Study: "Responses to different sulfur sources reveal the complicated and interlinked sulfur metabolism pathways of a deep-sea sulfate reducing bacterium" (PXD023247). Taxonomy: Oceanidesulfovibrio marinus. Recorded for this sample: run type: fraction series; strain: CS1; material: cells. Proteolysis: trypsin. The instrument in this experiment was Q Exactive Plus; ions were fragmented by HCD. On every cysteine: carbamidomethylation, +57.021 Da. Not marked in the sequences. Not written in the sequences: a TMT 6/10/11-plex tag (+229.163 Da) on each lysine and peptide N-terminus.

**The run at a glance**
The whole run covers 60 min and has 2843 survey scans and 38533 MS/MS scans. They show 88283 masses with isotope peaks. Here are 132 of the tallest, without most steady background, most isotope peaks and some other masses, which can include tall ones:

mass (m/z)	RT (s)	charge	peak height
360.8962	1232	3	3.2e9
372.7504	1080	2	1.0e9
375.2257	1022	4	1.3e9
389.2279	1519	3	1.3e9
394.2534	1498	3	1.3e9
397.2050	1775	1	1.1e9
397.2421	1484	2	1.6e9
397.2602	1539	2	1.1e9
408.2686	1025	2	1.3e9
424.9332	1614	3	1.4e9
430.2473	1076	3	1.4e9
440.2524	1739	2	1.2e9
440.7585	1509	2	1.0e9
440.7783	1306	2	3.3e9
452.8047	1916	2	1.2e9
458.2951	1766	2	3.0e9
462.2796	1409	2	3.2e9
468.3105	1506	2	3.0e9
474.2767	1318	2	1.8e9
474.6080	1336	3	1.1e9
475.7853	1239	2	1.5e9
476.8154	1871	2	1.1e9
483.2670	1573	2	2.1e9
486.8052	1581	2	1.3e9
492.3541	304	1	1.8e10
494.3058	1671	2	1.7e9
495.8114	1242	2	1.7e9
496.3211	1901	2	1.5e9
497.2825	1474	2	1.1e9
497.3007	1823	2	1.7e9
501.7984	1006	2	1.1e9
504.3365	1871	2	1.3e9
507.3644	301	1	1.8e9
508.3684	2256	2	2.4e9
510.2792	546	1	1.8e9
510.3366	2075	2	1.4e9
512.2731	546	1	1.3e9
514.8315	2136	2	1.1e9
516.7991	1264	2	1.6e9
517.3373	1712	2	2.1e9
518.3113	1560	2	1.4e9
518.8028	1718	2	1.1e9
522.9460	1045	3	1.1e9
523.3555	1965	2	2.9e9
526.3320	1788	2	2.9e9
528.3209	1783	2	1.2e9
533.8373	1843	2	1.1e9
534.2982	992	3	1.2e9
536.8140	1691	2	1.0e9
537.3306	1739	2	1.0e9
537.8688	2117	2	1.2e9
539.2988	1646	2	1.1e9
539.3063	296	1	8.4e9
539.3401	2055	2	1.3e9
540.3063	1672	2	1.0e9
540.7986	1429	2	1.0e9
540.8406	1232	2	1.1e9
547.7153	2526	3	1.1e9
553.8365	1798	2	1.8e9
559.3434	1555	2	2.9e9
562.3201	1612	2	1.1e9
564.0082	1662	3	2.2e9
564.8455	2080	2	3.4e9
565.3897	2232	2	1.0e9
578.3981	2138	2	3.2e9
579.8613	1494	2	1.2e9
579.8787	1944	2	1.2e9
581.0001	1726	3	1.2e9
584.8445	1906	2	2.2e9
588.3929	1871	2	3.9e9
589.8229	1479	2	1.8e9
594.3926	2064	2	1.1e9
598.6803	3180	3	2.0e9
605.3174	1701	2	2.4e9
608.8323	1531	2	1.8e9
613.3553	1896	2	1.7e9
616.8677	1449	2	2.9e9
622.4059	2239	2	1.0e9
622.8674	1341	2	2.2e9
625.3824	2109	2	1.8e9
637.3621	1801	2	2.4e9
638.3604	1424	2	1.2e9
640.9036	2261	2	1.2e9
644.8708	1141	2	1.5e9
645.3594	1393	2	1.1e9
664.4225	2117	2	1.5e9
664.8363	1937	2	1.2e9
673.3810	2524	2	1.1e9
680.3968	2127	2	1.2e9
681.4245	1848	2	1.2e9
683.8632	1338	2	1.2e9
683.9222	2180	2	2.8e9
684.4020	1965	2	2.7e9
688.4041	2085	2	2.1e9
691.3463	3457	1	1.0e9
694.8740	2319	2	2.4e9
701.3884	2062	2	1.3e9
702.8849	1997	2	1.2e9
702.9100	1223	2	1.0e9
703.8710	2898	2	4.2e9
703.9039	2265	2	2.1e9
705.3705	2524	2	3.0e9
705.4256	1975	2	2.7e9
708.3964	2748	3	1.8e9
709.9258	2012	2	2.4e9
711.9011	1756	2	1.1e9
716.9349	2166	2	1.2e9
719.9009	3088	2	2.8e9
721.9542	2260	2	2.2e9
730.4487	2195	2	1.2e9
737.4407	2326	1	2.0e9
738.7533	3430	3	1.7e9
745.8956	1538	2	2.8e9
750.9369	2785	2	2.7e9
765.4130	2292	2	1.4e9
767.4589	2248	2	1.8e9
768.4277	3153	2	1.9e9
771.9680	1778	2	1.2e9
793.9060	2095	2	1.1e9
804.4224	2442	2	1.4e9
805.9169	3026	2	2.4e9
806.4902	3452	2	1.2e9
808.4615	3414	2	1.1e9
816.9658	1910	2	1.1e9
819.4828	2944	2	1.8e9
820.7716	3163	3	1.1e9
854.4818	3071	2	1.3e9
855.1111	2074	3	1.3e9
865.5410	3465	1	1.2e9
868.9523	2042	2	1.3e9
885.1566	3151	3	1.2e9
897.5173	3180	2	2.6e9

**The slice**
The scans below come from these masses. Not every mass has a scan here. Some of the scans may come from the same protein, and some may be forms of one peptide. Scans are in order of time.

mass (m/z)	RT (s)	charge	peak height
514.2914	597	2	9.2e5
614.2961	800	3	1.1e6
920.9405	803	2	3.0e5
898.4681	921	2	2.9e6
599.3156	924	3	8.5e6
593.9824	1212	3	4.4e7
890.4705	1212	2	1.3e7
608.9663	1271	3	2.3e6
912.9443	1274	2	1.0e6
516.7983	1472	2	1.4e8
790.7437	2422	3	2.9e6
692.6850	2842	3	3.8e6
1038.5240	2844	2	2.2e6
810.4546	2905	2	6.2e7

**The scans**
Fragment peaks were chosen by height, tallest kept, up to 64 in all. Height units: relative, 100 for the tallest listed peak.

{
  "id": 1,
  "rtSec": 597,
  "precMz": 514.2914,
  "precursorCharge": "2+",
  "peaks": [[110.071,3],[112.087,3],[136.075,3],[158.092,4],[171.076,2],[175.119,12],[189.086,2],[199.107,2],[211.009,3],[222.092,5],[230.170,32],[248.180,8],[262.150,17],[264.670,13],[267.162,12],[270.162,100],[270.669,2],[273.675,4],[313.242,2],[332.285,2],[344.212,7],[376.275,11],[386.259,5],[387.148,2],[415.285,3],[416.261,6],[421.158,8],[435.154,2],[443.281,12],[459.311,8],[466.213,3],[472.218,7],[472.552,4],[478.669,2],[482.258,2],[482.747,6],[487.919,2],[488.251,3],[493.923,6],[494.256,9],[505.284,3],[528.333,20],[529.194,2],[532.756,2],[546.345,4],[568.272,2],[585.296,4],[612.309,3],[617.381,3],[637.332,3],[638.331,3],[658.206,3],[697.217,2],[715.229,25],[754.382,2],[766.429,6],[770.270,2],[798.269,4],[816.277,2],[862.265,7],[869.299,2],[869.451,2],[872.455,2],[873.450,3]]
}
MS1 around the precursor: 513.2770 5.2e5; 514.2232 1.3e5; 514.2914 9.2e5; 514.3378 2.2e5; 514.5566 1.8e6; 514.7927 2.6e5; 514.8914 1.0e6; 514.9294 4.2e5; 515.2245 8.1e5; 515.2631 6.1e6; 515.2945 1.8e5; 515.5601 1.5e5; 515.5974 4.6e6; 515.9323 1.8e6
Candidate sequences:
#1 NVPPESR | secure
Source protein: Chemotaxis protein (DQK91_14325, A0A6P1ZI13)
Marked peaks: 112.09 is Imm-R-NH3, 158.09 is y1-NH3, 175.12 is y1, 230.17 is whole tag, 262.15 is y2, 344.21 is b1, 415.29 is a2, 443.28 is b2, 488.25 is y4, 505.28 is p-H2O++, 568.27 is y5-NH3, 585.30 is y5, 766.43 is b5

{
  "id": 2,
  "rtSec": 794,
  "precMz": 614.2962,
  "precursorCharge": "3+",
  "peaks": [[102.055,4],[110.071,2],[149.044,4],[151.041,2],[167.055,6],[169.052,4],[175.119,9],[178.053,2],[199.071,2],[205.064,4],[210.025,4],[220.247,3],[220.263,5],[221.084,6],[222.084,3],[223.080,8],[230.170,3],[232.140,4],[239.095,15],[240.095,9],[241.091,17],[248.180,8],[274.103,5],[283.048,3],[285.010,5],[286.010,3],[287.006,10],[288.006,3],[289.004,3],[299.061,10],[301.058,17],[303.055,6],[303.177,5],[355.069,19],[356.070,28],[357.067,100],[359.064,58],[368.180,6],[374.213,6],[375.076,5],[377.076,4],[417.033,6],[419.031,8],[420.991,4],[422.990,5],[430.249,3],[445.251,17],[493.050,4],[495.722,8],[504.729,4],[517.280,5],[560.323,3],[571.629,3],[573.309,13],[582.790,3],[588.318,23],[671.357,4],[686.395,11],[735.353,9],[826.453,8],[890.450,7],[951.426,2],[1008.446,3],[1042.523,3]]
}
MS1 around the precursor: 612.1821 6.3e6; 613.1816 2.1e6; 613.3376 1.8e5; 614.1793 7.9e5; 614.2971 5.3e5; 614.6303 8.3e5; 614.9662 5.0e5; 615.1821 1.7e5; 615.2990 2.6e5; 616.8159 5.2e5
Candidate sequences:
#1 AESAM[Oxidation]SEGM[Oxidation]LQAAQR | secure
Source protein: Chemotaxis protein (DQK91_14325, A0A6P1ZI13)
Marked peaks: 102.06 is Imm-E, 175.12 is y1, 230.17 is whole tag, 303.18 is y2, 374.21 is y3, 430.25 is b2, 445.25 is y4, 517.28 is b3, 560.32 is a4, 573.31 is y5, 588.32 is b4, 671.36 is b5-CH4SO, 686.40 is y6, 735.35 is b5, 826.45 is y8-CH4SO, 890.45 is y8, 951.43 is b7, 1008.45 is b8, 1042.52 is y10-CH4SO

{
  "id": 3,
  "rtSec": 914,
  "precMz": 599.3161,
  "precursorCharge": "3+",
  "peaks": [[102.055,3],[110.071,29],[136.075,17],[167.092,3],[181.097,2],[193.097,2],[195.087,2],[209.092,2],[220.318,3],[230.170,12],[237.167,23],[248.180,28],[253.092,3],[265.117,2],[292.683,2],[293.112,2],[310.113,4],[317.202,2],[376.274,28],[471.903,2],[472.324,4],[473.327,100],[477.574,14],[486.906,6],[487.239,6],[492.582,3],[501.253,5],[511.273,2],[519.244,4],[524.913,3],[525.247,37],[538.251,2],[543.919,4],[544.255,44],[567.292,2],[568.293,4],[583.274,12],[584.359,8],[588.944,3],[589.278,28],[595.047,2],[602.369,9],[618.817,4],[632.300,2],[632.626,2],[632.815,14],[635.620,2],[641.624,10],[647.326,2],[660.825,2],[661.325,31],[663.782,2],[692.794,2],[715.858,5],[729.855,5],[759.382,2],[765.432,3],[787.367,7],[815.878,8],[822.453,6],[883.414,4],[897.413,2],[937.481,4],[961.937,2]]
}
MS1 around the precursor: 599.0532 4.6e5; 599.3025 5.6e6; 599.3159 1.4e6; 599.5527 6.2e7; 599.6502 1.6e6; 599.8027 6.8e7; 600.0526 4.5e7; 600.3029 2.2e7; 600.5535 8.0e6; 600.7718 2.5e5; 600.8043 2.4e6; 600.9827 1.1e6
Candidate sequences:
#1 NASDAAM[Oxidation]QGETVK | uncertain
Source protein: Chemotaxis protein (DQK91_14325, A0A6P1ZI13), if the peptide is right
Marked peaks: 102.06 is Imm-E, 230.17 is whole tag, 376.27 is y1, 759.38 is b6

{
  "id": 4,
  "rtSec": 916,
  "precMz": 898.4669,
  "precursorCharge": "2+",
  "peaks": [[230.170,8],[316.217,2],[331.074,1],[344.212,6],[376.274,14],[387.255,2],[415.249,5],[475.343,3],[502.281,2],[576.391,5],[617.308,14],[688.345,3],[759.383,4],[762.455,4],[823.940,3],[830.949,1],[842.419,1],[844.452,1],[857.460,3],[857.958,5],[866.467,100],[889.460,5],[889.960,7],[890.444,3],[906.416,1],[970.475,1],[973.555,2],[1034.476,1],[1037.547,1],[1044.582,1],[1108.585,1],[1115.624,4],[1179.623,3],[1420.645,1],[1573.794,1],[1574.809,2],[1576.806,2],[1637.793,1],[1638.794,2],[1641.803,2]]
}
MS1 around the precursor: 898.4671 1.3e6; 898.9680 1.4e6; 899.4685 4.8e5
Candidate sequences:
#1 NASDAAM[Oxidation]QGETVK | secure
Source protein: Chemotaxis protein (DQK91_14325, A0A6P1ZI13)
Marked peaks: 230.17 is whole tag, 316.22 is a1, 344.21 is b1, 376.27 is y1, 387.26 is a2, 415.25 is b2, 475.34 is y2, 502.28 is b3, 576.39 is y3, 617.31 is b4, 688.35 is b5, 759.38 is b6, 762.46 is y5, 842.42 is b7-CH4SO, 866.47 is p-CH4SO++, 889.46 is p-H2O++, 889.96 is p-NH3++, 906.42 is b7, 970.48 is b8-CH4SO, 973.56 is y7-CH4SO, 1034.48 is b8, 1037.55 is y7, 1044.58 is y8-CH4SO, 1108.59 is y8, 1115.62 is y9-CH4SO, 1179.62 is y9, 1420.65 is b12

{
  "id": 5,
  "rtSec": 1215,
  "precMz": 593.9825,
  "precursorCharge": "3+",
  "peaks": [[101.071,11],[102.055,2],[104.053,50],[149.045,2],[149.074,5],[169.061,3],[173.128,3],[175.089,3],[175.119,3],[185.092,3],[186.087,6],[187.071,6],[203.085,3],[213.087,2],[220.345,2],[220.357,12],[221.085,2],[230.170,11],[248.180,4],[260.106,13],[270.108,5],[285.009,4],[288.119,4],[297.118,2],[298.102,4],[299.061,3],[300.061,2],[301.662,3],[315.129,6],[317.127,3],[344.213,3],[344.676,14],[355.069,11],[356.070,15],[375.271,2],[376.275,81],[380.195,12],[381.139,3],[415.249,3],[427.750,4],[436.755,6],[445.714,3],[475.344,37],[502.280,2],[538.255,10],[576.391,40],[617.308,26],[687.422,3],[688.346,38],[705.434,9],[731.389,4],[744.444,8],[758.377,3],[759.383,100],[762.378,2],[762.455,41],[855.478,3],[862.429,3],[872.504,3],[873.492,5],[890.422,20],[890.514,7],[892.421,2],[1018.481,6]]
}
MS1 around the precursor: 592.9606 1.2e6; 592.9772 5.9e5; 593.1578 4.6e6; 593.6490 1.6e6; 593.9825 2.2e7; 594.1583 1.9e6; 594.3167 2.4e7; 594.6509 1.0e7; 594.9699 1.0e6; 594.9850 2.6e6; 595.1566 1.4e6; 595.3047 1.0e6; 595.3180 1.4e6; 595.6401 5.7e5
Compared with scan 4, the neutral mass is about 15.99 Da lighter. Recurring here: that scan's b3, b4, b5, b6, y1, y2, y3 and y5. Shifted by that mass: that scan's b7 to 890.42, b8 to 1018.48.
Candidate sequences:
#1 NASDAAMQGETVK | secure
Source protein: Chemotaxis protein (DQK91_14325, A0A6P1ZI13)
Marked peaks: 101.07 is Imm-Q, 102.06 is Imm-E, 104.05 is Imm-M, 175.09 is int. AM-CO, 186.09 is int. QG, 187.07 is int. DA, 203.09 is int. AM, 230.17 is whole tag, 260.11 is int. MQ, 270.11 is int. GET-H2O, 288.12 is int. GET, 297.12 is int. QGE-H2O, 315.13 is int. QGE, 317.13 is int. MQG, 344.21 is b1, 376.28 is y1, 415.25 is b2, 436.76 is y6-H2O++, 475.34 is y2, 502.28 is b3, 576.39 is y3, 617.31 is b4, 687.42 is y4-H2O, 688.35 is b5, 705.43 is y4, 731.39 is a6, 744.44 is y5-H2O, 759.38 is b6, 762.46 is y5, 862.43 is a7, 872.50 is y6-H2O, 873.49 is y6-NH3, 890.42 is b7, 890.51 is y6, 1018.48 is b8

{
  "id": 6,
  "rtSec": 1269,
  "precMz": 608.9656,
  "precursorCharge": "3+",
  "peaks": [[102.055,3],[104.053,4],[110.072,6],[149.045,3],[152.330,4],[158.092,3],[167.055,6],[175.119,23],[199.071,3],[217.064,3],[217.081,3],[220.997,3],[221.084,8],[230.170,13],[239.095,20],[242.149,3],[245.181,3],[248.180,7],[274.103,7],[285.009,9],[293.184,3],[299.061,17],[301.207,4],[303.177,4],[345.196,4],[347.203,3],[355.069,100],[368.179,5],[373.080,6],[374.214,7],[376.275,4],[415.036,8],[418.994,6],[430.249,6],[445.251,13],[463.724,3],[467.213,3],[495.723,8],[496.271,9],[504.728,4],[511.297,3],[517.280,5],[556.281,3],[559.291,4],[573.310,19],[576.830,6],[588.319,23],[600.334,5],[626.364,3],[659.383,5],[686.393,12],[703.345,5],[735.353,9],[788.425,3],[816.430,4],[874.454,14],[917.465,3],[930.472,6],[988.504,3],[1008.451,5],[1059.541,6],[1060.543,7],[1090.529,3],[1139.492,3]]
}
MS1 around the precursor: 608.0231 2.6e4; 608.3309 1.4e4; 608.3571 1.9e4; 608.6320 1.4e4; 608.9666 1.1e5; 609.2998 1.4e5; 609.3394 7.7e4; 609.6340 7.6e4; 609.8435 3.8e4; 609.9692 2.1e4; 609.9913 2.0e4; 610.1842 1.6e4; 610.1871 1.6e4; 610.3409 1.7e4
Relative to scan 2, the neutral mass is about 15.99 Da lighter. Recurring here: scan 2's b5, b8, y1, y2, y3, y4, y5 and y6. Shifted by that mass: that scan's y8 to 874.45.
Candidate sequences:
#1 AESAM[Oxidation]SEGMLQAAQR | secure
Source protein: Chemotaxis protein (DQK91_14325, A0A6P1ZI13)
Marked peaks: 102.06 is Imm-E, 104.05 is Imm-M, 158.09 is y1-NH3, 175.12 is y1, 230.17 is whole tag, 274.10 is int. SEG, 301.21 is b1, 303.18 is y2, 374.21 is y3, 430.25 is b2, 445.25 is y4, 517.28 is b3, 556.28 is y5-NH3, 573.31 is y5, 588.32 is b4, 686.39 is y6, 735.35 is b5, 874.45 is y8, 1008.45 is b8, 1090.53 is y10, 1139.49 is b9

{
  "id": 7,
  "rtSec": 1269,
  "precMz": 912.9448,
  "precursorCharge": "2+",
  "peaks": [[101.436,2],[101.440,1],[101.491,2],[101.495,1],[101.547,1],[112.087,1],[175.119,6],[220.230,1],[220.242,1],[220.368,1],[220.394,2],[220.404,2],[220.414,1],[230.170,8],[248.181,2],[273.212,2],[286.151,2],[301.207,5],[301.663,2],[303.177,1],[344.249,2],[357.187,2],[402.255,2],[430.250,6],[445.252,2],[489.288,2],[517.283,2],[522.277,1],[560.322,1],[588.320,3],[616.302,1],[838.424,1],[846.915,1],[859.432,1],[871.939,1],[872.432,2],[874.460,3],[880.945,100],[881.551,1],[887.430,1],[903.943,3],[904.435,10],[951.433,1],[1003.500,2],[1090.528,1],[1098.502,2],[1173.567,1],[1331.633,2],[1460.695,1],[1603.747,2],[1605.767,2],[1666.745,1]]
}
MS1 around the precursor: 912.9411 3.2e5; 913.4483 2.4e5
The same neutral mass as scan 6, at another charge and at about the same time. The peaks in common include that scan's b2, b3, b4, y1, y2, y4, y8 and y10.
Candidate sequences:
#1 AESAM[Oxidation]SEGMLQAAQR | secure
Source protein: Chemotaxis protein (DQK91_14325, A0A6P1ZI13)
Marked peaks: 112.09 is Imm-R-NH3, 175.12 is y1, 230.17 is whole tag, 273.21 is a1, 286.15 is y2-NH3, 301.21 is b1, 303.18 is y2, 357.19 is y3-NH3, 402.26 is a2, 430.25 is b2, 445.25 is y4, 489.29 is a3, 517.28 is b3, 560.32 is a4, 588.32 is b4, 874.46 is y8, 880.95 is p-CH4SO++, 887.43 is b7-CH4SO, 903.94 is p-H2O++, 904.44 is p-NH3++, 951.43 is b7, 1003.50 is y9, 1090.53 is y10, 1173.57 is y11-CH4SO, 1331.63 is y13-CH4SO

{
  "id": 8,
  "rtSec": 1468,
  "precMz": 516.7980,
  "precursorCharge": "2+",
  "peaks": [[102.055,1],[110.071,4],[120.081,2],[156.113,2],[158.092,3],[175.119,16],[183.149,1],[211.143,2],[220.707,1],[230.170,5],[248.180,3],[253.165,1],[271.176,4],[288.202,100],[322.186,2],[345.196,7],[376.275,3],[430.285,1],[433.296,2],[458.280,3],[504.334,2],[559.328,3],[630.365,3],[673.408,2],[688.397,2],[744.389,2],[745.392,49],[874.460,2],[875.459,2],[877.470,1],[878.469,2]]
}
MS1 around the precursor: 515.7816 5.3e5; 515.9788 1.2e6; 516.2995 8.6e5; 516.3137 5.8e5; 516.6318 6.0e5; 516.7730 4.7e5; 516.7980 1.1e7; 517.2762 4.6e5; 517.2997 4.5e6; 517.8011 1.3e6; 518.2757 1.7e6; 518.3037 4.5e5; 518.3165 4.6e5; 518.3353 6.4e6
Candidate sequences:
#1 DLTADIR | probable
Source protein: Chemotaxis protein (DQK91_14325, A0A6P1ZI13)
Marked peaks: 158.09 is y1-NH3, 175.12 is y1, 230.17 is whole tag, 271.18 is y2-NH3, 288.20 is y2, 345.20 is b1, 430.29 is a2, 458.28 is b2, 559.33 is b3, 630.37 is b4, 688.40 is y6, 745.39 is b5

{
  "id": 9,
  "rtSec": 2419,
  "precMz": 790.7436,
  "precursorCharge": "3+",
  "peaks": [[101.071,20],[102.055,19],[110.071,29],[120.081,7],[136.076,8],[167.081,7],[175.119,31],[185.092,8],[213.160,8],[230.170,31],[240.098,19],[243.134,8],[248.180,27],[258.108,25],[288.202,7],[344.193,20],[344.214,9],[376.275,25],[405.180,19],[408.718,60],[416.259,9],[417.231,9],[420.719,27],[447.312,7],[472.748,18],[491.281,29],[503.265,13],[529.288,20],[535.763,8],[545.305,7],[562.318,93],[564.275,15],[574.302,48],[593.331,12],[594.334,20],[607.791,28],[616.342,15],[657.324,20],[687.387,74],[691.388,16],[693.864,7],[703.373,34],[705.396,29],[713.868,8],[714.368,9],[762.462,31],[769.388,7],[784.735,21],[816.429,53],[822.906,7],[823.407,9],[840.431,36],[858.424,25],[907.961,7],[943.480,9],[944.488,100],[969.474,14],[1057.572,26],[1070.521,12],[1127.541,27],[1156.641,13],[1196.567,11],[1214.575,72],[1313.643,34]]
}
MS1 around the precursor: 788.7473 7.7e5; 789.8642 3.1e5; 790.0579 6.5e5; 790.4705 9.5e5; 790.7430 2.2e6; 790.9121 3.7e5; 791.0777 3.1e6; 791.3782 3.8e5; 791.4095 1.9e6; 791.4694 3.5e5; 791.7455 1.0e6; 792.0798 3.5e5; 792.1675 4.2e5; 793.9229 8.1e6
Candidate sequences:
#1 SGEALEQIVSGTEHSAEQIR | secure
Source protein: Chemotaxis protein (DQK91_14325, A0A6P1ZI13)
Marked peaks: 101.07 is Imm-Q, 102.06 is Imm-E, 110.07 is Imm-H, 175.12 is y1, 213.16 is int. IV, 230.17 is whole tag, 240.10 is int. EQ-H2O, 243.13 is int. LE, 258.11 is int. EQ, 288.20 is y2, 416.26 is y3, 420.72 is y7++, 503.27 is b3, 535.76 is y9++, 545.31 is y4, 564.28 is y10++, 574.30 is b4, 607.79 is y11++, 616.34 is y5, 657.32 is y12++, 687.39 is b5, 703.37 is y6, 713.87 is y13++, 714.37 is y13++ 13C, 769.39 is y14-NH3++, 784.74 is p-H2O+++, 816.43 is b6, 823.41 is y7-NH3, 840.43 is y7, 944.49 is b7, 969.47 is y8, 1057.57 is b8, 1070.52 is y9, 1127.54 is y10, 1156.64 is b9, 1196.57 is y11-H2O, 1214.58 is y11, 1313.64 is y12

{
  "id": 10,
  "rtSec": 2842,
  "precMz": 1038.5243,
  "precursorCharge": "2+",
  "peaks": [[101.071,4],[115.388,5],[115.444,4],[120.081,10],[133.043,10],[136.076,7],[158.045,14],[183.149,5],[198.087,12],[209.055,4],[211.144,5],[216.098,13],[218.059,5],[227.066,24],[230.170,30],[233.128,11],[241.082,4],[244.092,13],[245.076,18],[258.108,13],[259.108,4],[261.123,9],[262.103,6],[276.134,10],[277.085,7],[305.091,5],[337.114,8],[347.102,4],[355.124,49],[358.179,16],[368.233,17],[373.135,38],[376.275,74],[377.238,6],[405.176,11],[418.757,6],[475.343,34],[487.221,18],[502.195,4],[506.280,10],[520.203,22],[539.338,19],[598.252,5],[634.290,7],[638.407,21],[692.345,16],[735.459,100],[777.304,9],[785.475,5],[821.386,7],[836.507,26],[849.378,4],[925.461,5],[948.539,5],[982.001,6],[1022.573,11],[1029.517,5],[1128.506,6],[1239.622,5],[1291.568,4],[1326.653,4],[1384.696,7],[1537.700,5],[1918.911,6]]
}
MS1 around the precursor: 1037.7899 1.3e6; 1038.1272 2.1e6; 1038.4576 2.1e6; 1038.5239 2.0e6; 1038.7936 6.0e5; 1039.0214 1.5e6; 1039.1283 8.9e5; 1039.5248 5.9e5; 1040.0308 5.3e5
Candidate sequences:
#1 FEADESGYYFVYK | secure
Source protein: Chemotaxis protein (DQK91_14325, A0A6P1ZI13)
Marked peaks: 120.08 is Imm-F, 136.08 is Imm-Y, 230.17 is whole tag, 376.28 is y1, 377.24 is b1, 506.28 is b2, 539.34 is y2, 638.41 is y3, 692.35 is b4, 785.48 is y4, 821.39 is b5, 948.54 is y5, 1029.52 is p-H2O++, 1128.51 is b8, 1291.57 is b9, 1384.70 is y9, 1537.70 is b11

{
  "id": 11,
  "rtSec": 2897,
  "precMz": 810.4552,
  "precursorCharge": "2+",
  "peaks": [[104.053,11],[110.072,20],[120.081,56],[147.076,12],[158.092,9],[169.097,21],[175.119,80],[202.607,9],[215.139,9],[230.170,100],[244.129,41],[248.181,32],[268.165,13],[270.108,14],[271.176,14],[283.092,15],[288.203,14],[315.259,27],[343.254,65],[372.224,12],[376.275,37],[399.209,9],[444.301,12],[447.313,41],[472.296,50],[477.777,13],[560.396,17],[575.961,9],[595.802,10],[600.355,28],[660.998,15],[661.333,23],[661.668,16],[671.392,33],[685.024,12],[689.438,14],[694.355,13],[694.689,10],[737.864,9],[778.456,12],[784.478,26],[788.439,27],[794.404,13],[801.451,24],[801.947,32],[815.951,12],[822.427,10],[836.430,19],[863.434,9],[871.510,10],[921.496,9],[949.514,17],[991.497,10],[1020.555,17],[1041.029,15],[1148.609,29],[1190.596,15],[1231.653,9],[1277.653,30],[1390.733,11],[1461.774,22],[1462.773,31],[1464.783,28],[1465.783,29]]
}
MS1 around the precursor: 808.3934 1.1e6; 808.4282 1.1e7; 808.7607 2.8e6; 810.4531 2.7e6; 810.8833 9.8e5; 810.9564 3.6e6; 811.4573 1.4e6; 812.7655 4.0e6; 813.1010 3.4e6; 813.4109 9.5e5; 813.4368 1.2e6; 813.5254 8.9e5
Candidate sequences:
#1 LEQALSTMGATLR | secure
Source protein: Chemotaxis protein (DQK91_14325, A0A6P1ZI13)
Marked peaks: 104.05 is Imm-M, 158.09 is y1-NH3, 175.12 is y1, 215.14 is int. TL, 230.17 is whole tag, 271.18 is y2-NH3, 288.20 is y2, 315.26 is a1, 343.25 is b1, 372.22 is y3-NH3, 444.30 is a2, 472.30 is b2, 600.36 is b3, 671.39 is b4, 784.48 is b5, 801.45 is p-H2O++, 801.95 is p-NH3++, 836.43 is y8, 871.51 is b6, 949.51 is y9, 1020.56 is y10, 1148.61 is y11, 1231.65 is b10, 1277.65 is y12

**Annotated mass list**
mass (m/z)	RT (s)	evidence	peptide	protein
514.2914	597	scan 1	NVPPESR	Chemotaxis protein (A0A6P1ZI13)
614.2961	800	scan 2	AESAM[Oxidation]SEGM[Oxidation]LQAAQR	Chemotaxis protein (A0A6P1ZI13)
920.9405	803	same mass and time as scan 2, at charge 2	AESAM[Oxidation]SEGM[Oxidation]LQAAQR	Chemotaxis protein (A0A6P1ZI13)
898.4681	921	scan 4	NASDAAM[Oxidation]QGETVK	Chemotaxis protein (A0A6P1ZI13)
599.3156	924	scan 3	NASDAAM[Oxidation]QGETVK (uncertain)	Chemotaxis protein (A0A6P1ZI13), if the peptide is right
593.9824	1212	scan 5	NASDAAMQGETVK	Chemotaxis protein (A0A6P1ZI13)
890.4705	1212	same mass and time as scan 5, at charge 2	NASDAAMQGETVK	Chemotaxis protein (A0A6P1ZI13)
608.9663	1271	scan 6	AESAM[Oxidation]SEGMLQAAQR	Chemotaxis protein (A0A6P1ZI13)
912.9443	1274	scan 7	AESAM[Oxidation]SEGMLQAAQR	Chemotaxis protein (A0A6P1ZI13)
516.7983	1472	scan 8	DLTADIR	Chemotaxis protein (A0A6P1ZI13)
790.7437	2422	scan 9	SGEALEQIVSGTEHSAEQIR	Chemotaxis protein (A0A6P1ZI13)
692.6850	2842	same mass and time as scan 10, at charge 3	FEADESGYYFVYK	Chemotaxis protein (A0A6P1ZI13)
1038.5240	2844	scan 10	FEADESGYYFVYK	Chemotaxis protein (A0A6P1ZI13)
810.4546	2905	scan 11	LEQALSTMGATLR	Chemotaxis protein (A0A6P1ZI13)

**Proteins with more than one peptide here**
- Scans 1, 2, 4, 5, 6, 7, 8, 9, 10 and 11: 7 peptides of Chemotaxis protein (DQK91_14325, A0A6P1ZI13). These scans cover residues 73-79, 85-104, 264-276, 310-324, 377-389 and 521-540 of its 604 residues. Scan 3 may belong here too.